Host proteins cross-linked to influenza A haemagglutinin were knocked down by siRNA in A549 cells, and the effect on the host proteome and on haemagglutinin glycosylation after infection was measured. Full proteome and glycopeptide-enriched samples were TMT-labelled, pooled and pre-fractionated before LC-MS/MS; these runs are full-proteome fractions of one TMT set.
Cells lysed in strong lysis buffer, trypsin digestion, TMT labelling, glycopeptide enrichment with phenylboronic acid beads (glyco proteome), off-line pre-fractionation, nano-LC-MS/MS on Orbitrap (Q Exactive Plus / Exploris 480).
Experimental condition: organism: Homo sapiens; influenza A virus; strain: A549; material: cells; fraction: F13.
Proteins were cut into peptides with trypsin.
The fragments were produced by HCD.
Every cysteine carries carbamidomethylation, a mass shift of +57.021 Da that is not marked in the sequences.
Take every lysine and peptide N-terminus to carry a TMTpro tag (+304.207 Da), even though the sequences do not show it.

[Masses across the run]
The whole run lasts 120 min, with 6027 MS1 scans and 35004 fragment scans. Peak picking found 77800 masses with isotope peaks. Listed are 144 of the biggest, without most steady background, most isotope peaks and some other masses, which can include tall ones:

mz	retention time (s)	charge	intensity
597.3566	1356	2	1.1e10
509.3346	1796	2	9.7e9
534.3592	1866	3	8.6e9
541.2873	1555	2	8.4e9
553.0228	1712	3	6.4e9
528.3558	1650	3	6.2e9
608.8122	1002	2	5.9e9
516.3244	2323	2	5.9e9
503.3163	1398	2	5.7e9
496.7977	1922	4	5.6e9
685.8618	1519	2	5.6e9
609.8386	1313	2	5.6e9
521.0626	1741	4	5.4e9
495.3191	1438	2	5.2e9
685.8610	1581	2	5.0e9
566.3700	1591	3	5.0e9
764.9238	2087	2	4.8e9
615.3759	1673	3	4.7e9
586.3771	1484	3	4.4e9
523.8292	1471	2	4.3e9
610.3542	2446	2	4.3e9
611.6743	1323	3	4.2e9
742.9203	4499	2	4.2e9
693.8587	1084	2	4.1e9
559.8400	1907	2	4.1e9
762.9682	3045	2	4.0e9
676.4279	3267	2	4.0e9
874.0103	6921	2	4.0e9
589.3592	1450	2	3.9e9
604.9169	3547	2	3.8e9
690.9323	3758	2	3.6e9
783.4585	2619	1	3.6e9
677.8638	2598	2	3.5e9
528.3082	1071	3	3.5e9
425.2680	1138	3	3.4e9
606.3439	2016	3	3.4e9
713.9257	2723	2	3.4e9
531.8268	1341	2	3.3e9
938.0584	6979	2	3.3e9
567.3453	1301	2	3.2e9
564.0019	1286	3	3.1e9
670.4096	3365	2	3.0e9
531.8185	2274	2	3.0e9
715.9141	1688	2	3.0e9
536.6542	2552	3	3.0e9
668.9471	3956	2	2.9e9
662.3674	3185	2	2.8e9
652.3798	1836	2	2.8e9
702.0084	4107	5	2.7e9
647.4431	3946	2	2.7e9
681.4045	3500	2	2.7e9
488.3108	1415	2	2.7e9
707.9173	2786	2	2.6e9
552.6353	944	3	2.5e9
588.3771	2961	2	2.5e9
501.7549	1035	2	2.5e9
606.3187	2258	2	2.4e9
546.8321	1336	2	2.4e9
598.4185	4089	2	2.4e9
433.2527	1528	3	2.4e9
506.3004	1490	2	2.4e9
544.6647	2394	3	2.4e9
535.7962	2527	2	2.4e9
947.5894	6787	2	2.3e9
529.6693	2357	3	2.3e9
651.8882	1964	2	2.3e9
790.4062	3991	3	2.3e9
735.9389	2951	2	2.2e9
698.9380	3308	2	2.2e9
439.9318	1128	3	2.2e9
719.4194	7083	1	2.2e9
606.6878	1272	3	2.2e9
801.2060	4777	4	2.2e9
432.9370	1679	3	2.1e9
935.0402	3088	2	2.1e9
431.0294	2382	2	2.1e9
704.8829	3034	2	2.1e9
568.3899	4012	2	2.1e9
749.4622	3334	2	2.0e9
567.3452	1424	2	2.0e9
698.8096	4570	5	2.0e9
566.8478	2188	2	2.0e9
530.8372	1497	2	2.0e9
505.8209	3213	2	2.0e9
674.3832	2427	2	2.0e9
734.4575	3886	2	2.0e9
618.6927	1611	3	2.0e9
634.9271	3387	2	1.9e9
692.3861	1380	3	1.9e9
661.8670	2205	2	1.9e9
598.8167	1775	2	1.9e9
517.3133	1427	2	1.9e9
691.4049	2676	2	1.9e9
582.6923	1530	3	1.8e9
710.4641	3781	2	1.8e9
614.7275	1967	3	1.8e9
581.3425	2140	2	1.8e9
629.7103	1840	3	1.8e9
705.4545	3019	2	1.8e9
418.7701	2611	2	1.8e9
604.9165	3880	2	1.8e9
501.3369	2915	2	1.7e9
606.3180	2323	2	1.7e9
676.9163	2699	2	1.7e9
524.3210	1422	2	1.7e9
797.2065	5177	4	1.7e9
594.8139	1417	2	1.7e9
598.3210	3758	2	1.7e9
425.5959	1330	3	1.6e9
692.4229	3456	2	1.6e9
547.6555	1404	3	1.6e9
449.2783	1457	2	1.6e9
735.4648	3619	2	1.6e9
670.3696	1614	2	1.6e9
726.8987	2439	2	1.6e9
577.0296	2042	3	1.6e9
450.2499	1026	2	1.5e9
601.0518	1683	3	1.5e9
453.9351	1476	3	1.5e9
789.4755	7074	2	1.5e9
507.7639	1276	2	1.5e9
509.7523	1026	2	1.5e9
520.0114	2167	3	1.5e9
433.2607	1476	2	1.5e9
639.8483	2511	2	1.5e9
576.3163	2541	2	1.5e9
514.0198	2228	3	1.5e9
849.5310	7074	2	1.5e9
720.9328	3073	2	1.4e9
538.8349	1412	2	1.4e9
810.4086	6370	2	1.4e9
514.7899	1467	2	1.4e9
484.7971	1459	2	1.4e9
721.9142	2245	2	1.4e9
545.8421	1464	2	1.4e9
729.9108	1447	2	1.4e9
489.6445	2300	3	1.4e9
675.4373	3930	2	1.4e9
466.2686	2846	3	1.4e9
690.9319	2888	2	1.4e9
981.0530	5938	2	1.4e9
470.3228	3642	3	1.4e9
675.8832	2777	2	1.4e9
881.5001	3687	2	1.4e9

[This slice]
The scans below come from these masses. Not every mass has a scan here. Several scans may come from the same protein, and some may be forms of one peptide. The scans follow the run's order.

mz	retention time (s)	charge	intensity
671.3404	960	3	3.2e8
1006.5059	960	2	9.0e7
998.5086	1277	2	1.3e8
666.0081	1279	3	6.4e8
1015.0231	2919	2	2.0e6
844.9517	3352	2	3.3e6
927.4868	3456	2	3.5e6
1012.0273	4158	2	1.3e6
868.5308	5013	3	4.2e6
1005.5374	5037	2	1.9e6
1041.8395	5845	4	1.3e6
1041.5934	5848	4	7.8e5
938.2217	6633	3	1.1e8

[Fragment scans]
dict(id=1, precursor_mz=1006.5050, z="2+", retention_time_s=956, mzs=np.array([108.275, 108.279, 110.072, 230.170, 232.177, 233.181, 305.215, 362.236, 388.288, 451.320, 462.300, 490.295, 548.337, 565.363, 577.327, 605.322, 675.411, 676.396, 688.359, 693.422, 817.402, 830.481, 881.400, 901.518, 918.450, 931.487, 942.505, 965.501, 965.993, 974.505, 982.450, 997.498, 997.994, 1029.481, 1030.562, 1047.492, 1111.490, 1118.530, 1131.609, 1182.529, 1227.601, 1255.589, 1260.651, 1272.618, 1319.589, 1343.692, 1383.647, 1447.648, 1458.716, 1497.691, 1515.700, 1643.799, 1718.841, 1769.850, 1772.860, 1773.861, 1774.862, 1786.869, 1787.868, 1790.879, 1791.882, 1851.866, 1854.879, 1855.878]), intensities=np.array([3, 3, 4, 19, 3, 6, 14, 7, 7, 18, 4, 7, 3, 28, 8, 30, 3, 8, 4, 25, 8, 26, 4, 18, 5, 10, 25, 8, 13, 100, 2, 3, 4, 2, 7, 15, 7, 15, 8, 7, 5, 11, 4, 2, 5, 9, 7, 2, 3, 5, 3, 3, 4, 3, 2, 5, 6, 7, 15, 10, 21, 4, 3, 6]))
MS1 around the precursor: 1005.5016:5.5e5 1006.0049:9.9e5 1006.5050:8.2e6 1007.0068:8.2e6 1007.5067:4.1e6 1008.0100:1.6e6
Assignments: 451.320: y1, 565.363: y2, 693.422: y3, 830.481: y4, 901.518: y5, 1030.562: y6, 1131.609: y7, 1260.651: y8, 362.236: b1, 490.295: b2, 605.322: b3, 881.400: b5, 982.450: b6, 1111.490: b7, 1182.529: b8, 1319.589: b9, 1447.648: b10, 548.337: y2-NH3, 675.411: y3-H2O, 676.396: y3-NH3, 1343.692: y9-CH4SO, 1458.716: y10-CH4SO, 688.359: b4-CH4SO, 817.402: b5-CH4SO, 918.450: b6-CH4SO, 1047.492: b7-CH4SO, 1118.530: b8-CH4SO, 1255.589: b9-CH4SO, 1383.647: b10-CH4SO, 1497.691: b11-CH4SO, 462.300: a2, 577.327: a3, 974.505: p-CH4SO 2+, 997.498: p-H2O 2+, 997.994: p-NH3 2+, 110.072: Imm-H, 305.215: cleaved tag
Peptide candidates:
  GQDM(ox)ETEAHQNK	99%
Protein: Transmembrane emp24 domain-containing protein 2 (TMED2, Q15363)

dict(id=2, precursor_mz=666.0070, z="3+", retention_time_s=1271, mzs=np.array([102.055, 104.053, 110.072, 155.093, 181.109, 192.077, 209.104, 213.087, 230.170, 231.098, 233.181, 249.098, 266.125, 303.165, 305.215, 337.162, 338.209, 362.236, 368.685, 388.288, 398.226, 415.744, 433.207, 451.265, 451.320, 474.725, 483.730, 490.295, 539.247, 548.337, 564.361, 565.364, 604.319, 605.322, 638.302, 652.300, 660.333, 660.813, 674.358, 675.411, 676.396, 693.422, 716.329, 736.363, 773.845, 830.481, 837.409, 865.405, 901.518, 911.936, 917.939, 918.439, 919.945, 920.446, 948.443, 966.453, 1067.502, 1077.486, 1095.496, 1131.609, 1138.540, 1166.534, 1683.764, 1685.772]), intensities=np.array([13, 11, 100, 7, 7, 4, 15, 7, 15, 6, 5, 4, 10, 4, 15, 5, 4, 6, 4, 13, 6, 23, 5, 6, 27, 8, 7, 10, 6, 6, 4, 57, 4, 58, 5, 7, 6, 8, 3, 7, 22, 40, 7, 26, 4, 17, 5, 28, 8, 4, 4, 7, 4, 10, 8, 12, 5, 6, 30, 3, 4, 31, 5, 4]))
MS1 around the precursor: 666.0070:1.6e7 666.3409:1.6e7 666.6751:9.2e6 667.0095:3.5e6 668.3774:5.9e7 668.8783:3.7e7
Compared with scan 1, this peptide measures about 16.00 Da lighter. The peaks in common include that scan's b2, b3, y1, y2, y3, y4, y5 and y7. Shifted by that mass: scan 1's b5 to 865.405, b6 to 966.453, b7 to 1095.496, b8 to 1166.534.
Assignments: 451.320: y1, 565.364: y2, 693.422: y3, 830.481: y4, 415.744: y4 2+, 901.518: y5, 451.265: y5 2+, 1131.609: y7, 362.236: b1, 490.295: b2, 605.322: b3, 736.363: b4, 865.405: b5, 966.453: b6, 1095.496: b7, 1166.534: b8, 652.300: b9 2+, 716.329: b10 2+, 548.337: y2-NH3, 675.411: y3-H2O, 676.396: y3-NH3, 948.443: b6-H2O, 1077.486: b7-H2O, 837.409: a5, 1067.502: a7, 1138.540: a8, 660.333: p-NH3 3+, 181.109: int(AH-CO), 209.104: int(AH), 213.087: int(ET-H2O), 231.098: int(ET), 266.125: int(HQ), 337.162: int(AHQ), 102.055: Imm-E, 104.053: Imm-M, 110.072: Imm-H, 305.215: cleaved tag
Peptide candidates:
  GQDMETEAHQNK	99%
Protein: Transmembrane emp24 domain-containing protein 2 (TMED2, Q15363)

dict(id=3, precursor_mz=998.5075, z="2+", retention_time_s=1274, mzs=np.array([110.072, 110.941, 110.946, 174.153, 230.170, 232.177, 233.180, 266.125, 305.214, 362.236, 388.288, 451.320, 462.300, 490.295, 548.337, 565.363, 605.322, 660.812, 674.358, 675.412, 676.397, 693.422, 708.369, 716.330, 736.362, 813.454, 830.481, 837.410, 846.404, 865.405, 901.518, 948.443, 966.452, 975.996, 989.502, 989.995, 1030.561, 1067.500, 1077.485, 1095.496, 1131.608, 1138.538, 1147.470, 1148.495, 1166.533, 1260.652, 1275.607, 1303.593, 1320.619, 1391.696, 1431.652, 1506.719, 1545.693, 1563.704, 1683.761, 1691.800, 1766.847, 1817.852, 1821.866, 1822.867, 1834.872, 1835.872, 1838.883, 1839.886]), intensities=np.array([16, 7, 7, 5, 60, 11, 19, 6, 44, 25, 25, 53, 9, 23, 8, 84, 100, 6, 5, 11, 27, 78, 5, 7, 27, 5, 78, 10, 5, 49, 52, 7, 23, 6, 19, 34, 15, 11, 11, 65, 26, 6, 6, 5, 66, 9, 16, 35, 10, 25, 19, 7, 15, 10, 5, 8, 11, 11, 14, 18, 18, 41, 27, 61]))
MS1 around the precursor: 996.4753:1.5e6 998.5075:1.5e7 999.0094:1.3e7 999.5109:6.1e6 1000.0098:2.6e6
Same neutral mass as scan 2, at another charge and at about the same time. Shared peaks include scan 2's b8, b10 2+, y1, y2, y3, y4, y5 and y7.
Assignments: 451.320: y1, 565.363: y2, 693.422: y3, 830.481: y4, 901.518: y5, 1030.561: y6, 1131.608: y7, 1260.652: y8, 1391.696: y9, 1506.719: y10, 362.236: b1, 490.295: b2, 605.322: b3, 736.362: b4, 865.405: b5, 966.452: b6, 1095.496: b7, 1166.533: b8, 1303.593: b9, 1431.652: b10, 716.330: b10 2+, 1545.693: b11, 548.337: y2-NH3, 675.412: y3-H2O, 676.397: y3-NH3, 813.454: y4-NH3, 948.443: b6-H2O, 1077.485: b7-H2O, 462.300: a2, 708.369: a4, 837.410: a5, 1067.500: a7, 1138.538: a8, 989.502: p-H2O 2+, 989.995: p-NH3 2+, 266.125: int(HQ), 110.072: Imm-H, 305.214: cleaved tag
Peptide candidates:
  GQDMETEAHQNK	99%
Protein: Transmembrane emp24 domain-containing protein 2 (TMED2, Q15363)

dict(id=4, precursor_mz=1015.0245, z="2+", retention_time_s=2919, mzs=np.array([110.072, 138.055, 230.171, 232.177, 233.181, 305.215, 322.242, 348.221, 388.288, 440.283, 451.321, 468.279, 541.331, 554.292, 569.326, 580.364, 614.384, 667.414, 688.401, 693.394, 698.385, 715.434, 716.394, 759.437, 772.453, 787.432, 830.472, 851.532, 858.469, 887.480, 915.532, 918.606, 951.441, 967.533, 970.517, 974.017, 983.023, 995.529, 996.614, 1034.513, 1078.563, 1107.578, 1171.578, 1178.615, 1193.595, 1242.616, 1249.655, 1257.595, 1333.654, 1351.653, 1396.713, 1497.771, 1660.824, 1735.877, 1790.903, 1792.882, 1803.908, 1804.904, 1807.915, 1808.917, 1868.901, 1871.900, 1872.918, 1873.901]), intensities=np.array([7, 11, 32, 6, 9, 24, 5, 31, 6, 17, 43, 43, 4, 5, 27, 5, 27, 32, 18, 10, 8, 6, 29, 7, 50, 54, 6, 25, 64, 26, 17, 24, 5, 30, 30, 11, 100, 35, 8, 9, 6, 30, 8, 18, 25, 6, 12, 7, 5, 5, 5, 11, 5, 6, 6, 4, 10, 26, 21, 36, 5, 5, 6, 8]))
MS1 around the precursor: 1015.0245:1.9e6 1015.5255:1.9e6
Assignments: 451.321: y1, 614.384: y2, 715.434: y3, 772.453: y4, 887.480: y5, 1034.513: y6, 1171.578: y7, 1242.616: y8, 468.279: b1, 569.326: b2, 716.394: b3, 787.432: b4, 858.469: b5, 995.529: b6, 1257.595: b8, 970.517: y6-CH4SO, 1107.578: y7-CH4SO, 1178.615: y8-CH4SO, 1249.655: y9-CH4SO, 1396.713: y10-CH4SO, 1497.771: y11-CH4SO, 698.385: b3-H2O, 1078.563: b7-CH4SO, 1193.595: b8-CH4SO, 440.283: a1, 541.331: a2, 688.401: a3, 759.437: a4, 830.472: a5, 967.533: a6, 983.023: p-CH4SO 2+, 110.072: Imm-H, 305.215: cleaved tag
Peptide candidates:
  YTFAAHM(ox)DGTYK	99%
Protein: Transmembrane emp24 domain-containing protein 2 (TMED2, Q15363)

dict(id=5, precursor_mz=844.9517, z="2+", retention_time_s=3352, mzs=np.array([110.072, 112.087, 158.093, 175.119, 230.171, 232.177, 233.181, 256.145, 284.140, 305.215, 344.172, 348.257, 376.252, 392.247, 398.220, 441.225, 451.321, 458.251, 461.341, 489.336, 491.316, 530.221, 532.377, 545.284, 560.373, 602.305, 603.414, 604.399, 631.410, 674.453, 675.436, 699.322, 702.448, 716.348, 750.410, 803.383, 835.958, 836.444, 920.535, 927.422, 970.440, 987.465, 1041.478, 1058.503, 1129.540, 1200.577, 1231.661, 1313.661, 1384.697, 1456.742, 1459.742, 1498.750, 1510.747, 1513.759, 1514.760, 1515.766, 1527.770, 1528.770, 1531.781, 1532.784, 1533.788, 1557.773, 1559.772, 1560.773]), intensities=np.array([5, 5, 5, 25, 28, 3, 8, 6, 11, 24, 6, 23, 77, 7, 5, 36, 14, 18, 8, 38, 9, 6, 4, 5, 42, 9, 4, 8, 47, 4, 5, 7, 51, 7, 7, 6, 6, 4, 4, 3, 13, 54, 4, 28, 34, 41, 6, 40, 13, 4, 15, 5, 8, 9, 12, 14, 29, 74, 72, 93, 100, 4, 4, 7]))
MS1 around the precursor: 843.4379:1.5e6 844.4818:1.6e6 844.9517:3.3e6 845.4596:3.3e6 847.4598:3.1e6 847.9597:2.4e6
Assignments: 175.119: y1, 458.251: y3, 545.284: y4, 602.305: y5, 716.348: y6, 803.383: y7, 987.465: y9, 1058.503: y10, 1129.540: y11, 1200.577: y12, 1313.661: y13, 376.252: b1, 489.336: b2, 560.373: b3, 631.410: b4, 702.448: b5, 1231.661: b11, 158.093: y1-NH3, 344.172: y2-NH3, 441.225: y3-NH3, 699.322: y6-NH3, 970.440: y9-NH3, 1041.478: y10-NH3, 348.257: a1, 461.341: a2, 532.377: a3, 603.414: a4, 674.453: a5, 835.958: p-H2O 2+, 836.444: p-NH3 2+, 256.145: int(PW-CO), 284.140: int(PW), 530.221: int(PSSNGS), 112.087: Imm-R-NH3, 305.215: cleaved tag
Peptide candidates:
  ALAAAPSSNGSPWR	90%
Protein: Large ribosomal subunit protein mL46 (MRPL46, Q9H2W6)

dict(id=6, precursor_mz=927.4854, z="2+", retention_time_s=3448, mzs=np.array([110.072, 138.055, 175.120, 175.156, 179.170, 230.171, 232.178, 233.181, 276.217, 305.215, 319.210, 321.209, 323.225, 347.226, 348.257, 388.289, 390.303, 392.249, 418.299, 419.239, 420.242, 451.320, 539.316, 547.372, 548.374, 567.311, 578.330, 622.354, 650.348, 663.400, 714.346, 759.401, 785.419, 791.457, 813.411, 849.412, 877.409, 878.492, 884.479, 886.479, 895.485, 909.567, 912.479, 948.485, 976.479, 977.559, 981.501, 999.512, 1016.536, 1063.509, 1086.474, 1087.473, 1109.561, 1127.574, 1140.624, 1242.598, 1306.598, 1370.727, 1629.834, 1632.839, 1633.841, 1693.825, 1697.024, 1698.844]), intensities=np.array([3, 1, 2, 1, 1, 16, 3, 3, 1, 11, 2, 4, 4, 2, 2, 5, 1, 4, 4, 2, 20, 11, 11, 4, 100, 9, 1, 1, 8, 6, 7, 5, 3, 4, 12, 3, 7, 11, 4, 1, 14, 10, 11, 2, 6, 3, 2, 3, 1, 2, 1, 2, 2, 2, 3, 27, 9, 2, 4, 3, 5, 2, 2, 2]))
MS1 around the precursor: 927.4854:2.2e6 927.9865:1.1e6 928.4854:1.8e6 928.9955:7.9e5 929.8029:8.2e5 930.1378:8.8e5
Assignments: 451.320: y1, 548.374: y2, 663.400: y3, 791.457: y4, 878.492: y5, 977.559: y6, 1140.624: y7, 420.242: b1, 567.311: b2, 714.346: b3, 877.409: b4, 976.479: b5, 1063.509: b6, 1306.598: b8, 1370.727: y9-CH4SO, 650.348: b3-CH4SO, 813.411: b4-CH4SO, 912.479: b5-CH4SO, 999.512: b6-CH4SO, 1127.574: b7-CH4SO, 1242.598: b8-CH4SO, 392.249: a1, 539.316: a2, 849.412: a4, 948.485: a5, 895.485: p-CH4SO 2+, 305.215: cleaved tag
Peptide candidates:
  DFM(ox)YVSQDPK	99%
Protein: Trifunctional enzyme subunit beta, mitochondrial (HADHB, P55084)

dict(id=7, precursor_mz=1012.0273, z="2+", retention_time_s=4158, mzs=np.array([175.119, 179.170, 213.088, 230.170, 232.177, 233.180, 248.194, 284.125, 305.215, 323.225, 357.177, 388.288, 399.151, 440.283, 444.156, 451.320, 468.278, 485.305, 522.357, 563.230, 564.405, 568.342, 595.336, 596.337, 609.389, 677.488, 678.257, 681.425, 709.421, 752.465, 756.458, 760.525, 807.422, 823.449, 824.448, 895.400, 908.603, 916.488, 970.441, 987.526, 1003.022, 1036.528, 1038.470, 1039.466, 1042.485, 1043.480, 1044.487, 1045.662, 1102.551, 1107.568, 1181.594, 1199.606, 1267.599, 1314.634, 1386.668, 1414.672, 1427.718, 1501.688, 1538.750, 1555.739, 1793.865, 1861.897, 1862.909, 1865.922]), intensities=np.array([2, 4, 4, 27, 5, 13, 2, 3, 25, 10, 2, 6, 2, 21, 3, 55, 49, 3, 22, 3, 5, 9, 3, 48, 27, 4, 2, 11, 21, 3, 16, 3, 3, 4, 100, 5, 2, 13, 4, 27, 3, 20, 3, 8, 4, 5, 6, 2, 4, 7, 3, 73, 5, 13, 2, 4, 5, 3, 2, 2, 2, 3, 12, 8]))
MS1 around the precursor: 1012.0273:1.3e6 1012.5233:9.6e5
Assignments: 451.320: y1, 522.357: y2, 609.389: y3, 756.458: y4, 916.488: y5, 987.526: y6, 1102.551: y7, 1199.606: y8, 1314.634: y9, 1427.718: y10, 468.278: b1, 596.337: b2, 709.421: b3, 824.448: b4, 1036.528: b6, 1107.568: b7, 1267.599: b8, 1414.672: b9, 1501.688: b10, 1181.594: y8-H2O, 1538.750: y11-NH3, 807.422: b4-NH3, 440.283: a1, 568.342: a2, 681.425: a3, 1386.668: a9, 1003.022: p-H2O 2+, 213.088: int(DP), 284.125: int(PDA), 357.177: int(QID), 399.151: int(DPDA), 444.156: int(PDAC), 678.257: int(PDACFS), 305.215: cleaved tag
Peptide candidates:
  YQIDPDACFSAK	99%
Protein: Non-selective voltage-gated ion channel VDAC1 (VDAC1, P21796)

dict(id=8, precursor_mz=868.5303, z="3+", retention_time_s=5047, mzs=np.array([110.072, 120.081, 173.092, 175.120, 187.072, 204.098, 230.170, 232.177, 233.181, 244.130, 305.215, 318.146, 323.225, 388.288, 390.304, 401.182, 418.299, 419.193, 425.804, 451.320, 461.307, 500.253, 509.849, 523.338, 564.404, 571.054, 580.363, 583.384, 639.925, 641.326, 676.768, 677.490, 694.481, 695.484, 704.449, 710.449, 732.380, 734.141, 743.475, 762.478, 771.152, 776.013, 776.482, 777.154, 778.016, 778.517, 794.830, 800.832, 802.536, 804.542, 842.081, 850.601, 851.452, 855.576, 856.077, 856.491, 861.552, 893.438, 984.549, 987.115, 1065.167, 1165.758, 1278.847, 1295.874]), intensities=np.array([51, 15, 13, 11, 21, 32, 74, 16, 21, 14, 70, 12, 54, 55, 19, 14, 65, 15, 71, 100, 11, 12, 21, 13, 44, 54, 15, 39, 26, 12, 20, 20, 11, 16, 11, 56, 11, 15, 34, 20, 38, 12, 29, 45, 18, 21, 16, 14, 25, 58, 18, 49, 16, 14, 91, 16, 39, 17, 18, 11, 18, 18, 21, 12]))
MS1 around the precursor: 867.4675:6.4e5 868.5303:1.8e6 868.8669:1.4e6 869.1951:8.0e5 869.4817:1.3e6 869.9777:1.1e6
Assignments: 204.098: y2, 893.438: y9, 418.299: b1, 850.601: b2, 425.804: b2 2+, 509.849: b4 2+, 1165.758: b5, 583.384: b5 2+, 1278.847: b6, 639.925: b6 2+, 856.077: b7 2+, 1065.167: b11 2+, 187.072: y2-NH3, 390.304: a1, 244.130: int(TAA), 318.146: int(PYG), 419.193: int(PYGT), 861.552: int(PAFIK), 120.081: Imm-F, 305.215: cleaved tag
Peptide candidates:
  LKPAFIKPYGTVTAAN	99%
Protein: Trifunctional enzyme subunit beta, mitochondrial (HADHB, P55084)

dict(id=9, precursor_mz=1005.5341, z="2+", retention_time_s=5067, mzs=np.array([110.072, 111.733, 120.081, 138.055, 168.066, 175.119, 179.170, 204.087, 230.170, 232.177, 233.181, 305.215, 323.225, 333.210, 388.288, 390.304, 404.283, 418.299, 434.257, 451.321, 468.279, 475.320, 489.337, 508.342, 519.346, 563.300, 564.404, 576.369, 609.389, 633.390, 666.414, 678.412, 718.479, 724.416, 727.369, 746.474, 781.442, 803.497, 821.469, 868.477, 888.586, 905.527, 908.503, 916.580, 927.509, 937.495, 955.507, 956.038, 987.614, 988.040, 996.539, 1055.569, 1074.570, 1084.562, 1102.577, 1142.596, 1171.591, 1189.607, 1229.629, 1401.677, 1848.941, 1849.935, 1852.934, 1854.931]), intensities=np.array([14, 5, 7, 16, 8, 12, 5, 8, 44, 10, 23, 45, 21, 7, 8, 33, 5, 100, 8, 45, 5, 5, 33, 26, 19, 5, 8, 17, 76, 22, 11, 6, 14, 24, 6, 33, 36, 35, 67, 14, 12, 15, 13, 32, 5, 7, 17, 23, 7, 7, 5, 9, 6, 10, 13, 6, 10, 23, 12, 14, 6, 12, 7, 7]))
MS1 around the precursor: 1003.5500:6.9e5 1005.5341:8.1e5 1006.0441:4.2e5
Assignments: 451.321: y1, 508.342: y2, 609.389: y3, 724.416: y4, 821.469: y5, 908.503: y6, 1055.569: y7, 1142.596: y8, 1229.629: y9, 418.299: b1, 519.346: b2, 666.414: b3, 781.442: b4, 868.477: b5, 955.507: b6, 1102.577: b7, 1189.607: b8, 1401.677: b10, 937.495: b6-H2O, 1084.562: b7-H2O, 1171.591: b8-H2O, 390.304: a1, 927.509: a6, 996.539: p-H2O 2+, 120.081: Imm-F, 305.215: cleaved tag
Peptide candidates:
  LTFDSSFSPN(deam)TGK	99%
Protein: Non-selective voltage-gated ion channel VDAC1 (VDAC1, P21796)

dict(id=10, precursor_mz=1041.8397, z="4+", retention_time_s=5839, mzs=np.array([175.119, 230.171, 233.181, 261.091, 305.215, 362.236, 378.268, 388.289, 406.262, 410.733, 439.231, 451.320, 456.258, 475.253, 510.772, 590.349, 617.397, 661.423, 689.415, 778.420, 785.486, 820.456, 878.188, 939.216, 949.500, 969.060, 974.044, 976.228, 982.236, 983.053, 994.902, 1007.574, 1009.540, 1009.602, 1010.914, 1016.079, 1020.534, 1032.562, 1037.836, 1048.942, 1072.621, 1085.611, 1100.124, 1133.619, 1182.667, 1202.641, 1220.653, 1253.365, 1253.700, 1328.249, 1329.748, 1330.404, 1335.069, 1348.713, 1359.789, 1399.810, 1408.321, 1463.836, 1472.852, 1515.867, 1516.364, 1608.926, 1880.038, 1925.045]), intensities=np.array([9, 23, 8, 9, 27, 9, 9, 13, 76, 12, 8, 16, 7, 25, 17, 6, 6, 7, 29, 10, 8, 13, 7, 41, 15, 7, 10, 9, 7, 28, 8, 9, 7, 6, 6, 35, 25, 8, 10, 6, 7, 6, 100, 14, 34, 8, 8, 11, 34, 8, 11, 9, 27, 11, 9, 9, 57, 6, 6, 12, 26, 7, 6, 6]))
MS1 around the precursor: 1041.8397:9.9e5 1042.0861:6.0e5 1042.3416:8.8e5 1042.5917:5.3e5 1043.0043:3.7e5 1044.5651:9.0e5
Assignments: 175.119: y1, 456.258: y4, 778.420: y7, 1085.611: y10, 1182.667: y11, 1016.079: y19 2+, 1100.124: y21 2+, 1359.789: y23 2+, 1408.321: y24 2+, 939.216: y24 3+, 1515.867: y26 2+, 1010.914: y26 3+, 1253.365: y33 3+, 406.262: b1, 590.349: b3, 689.415: b4, 820.456: b5, 949.500: b6, 1020.534: b7, 1133.619: b8, 1220.653: b9, 1348.713: b10, 983.053: b13 2+, 1330.404: b33 3+, 439.231: y4-NH3, 1007.574: y19-NH3 2+, 1399.810: y24-NH3 2+, 1463.836: y25-NH3 2+, 1202.641: b9-H2O, 974.044: b13-H2O 2+, 378.268: a1, 661.423: a4, 261.091: int(ME), 617.397: int(PSK), 785.486: int(PSKPA), 305.215: cleaved tag, 1253.700: y33 3+ iso1, 1516.364: y26 2+ iso1
Peptide candidates:
  TPSVMEALSQPSKPAPPGISQIRPPPLPPQPPSR via the M+1 peak	99%
Protein: Arf-GAP with SH3 domain, ANK repeat and PH domain-containing protein 2 (ASAP2, O43150)

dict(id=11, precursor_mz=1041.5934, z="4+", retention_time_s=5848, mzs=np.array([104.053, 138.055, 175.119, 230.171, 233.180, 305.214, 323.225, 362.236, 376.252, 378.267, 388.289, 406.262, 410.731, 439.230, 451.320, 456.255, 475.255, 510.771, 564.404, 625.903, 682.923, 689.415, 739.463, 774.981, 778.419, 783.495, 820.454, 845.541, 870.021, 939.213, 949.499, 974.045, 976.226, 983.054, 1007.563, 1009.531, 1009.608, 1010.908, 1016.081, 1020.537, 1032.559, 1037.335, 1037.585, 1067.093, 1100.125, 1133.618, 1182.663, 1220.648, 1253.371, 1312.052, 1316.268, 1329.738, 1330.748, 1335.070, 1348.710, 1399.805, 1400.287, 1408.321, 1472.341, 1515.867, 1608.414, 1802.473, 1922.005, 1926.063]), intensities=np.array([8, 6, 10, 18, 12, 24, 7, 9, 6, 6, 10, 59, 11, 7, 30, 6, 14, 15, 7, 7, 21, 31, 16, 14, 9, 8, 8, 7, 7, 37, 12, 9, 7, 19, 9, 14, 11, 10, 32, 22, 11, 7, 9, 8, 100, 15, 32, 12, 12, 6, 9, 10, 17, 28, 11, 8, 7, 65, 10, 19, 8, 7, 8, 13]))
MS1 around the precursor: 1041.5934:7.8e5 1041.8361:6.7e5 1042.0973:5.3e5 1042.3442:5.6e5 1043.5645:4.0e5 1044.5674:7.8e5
Assignments: 175.119: y1, 456.255: y4, 778.419: y7, 1182.663: y11, 1016.081: y19 2+, 1100.125: y21 2+, 1316.268: y22 2+, 1408.321: y24 2+, 939.213: y24 3+, 1472.341: y25 2+, 1515.867: y26 2+, 1010.908: y26 3+, 1253.371: y33 3+, 406.262: b1, 689.415: b4, 820.454: b5, 949.499: b6, 1020.537: b7, 1133.618: b8, 1220.648: b9, 1348.710: b10, 983.054: b13 2+, 1067.093: b15 2+, 439.230: y4-NH3, 1007.563: y19-NH3 2+, 1399.805: y24-NH3 2+, 974.045: b13-H2O 2+, 378.267: a1, 1037.335: p-NH3 4+, 104.053: Imm-M, 305.214: cleaved tag, 1037.585: p-NH3 4+ iso1
Peptide candidates:
  TPSVMEALSQPSKPAPPGISQIRPPPLPPQPPSR	90%
Protein: Arf-GAP with SH3 domain, ANK repeat and PH domain-containing protein 2 (ASAP2, O43150)

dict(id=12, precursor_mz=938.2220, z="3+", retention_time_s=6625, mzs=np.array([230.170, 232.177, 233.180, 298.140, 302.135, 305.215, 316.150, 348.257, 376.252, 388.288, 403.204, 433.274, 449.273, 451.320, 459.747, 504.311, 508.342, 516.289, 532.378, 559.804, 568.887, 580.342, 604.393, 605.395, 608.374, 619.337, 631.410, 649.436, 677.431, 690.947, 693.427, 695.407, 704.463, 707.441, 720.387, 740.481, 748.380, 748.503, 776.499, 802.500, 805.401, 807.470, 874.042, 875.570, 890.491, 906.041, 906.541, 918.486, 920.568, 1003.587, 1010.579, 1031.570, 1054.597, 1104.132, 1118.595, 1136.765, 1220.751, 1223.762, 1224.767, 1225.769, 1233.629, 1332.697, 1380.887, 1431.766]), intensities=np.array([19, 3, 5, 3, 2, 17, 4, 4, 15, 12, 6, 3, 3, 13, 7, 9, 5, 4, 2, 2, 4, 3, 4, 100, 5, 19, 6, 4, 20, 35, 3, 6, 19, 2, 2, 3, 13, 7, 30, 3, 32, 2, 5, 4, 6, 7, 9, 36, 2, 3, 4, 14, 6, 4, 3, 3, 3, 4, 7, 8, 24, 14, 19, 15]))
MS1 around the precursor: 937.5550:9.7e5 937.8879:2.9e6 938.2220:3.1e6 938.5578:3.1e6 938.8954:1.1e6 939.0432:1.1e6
Assignments: 451.320: y1, 508.342: y2, 605.395: y3, 704.463: y4, 1136.765: y5, 568.887: y5 2+, 1380.887: y7, 690.947: y7 2+, 740.481: y8 2+, 376.252: b1, 504.311: b2, 619.337: b3, 748.380: b4, 805.401: b5, 918.486: b6, 1031.570: b7, 1118.595: b8, 1233.629: b9, 1332.697: b10, 1431.766: b11, 1054.597: b14 2+, 1104.132: b15 2+, 348.257: a1, 720.387: a4, 890.491: a6, 298.140: int(LSD-H2O), 302.135: int(SDV), 316.150: int(LSD), 532.378: int(KV), 677.431: int(PFK), 776.499: int(VPFK), 305.215: cleaved tag
Peptide candidates:
  AQDEGLLSDVVPFKVPGK via the M+1 peak	99%
Protein: Trifunctional enzyme subunit beta, mitochondrial (HADHB, P55084)

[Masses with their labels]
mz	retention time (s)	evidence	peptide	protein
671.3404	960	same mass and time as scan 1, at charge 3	GQDM(ox)ETEAHQNK	TMED2
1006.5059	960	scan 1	GQDM(ox)ETEAHQNK	TMED2
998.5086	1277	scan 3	GQDMETEAHQNK	TMED2
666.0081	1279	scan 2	GQDMETEAHQNK	TMED2
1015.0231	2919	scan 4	YTFAAHM(ox)DGTYK	TMED2
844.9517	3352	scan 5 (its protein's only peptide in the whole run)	ALAAAPSSNGSPWR	MRPL46 (rests on one peptide)
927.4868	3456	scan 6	DFM(ox)YVSQDPK	HADHB
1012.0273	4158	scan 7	YQIDPDACFSAK	VDAC1
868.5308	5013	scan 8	LKPAFIKPYGTVTAAN	HADHB
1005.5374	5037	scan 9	LTFDSSFSPN(deam)TGK	VDAC1
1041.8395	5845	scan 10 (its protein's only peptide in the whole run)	TPSVMEALSQPSKPAPPGISQIRPPPLPPQPPSR via the M+1 peak	ASAP2 (rests on one peptide)
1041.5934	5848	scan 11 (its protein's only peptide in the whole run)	TPSVMEALSQPSKPAPPGISQIRPPPLPPQPPSR	ASAP2 (rests on one peptide)
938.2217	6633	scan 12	AQDEGLLSDVVPFKVPGK via the M+1 peak	HADHB

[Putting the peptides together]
- Scans 1, 2, 3 and 4: 2 peptides of Transmembrane emp24 domain-containing protein 2 (TMED2, Q15363). These scans cover residues 80-91 and 118-129 of its 201 residues.
- Scans 6, 8 and 12: 3 peptides of Trifunctional enzyme subunit beta, mitochondrial (HADHB, P55084). These scans cover residues 255-272, 292-307 and 339-348 of its 474 residues.
- Scans 7 and 9: 2 peptides of Non-selective voltage-gated ion channel VDAC1 (VDAC1, P21796). These scans cover residues 97-109 and 225-236 of its 283 residues.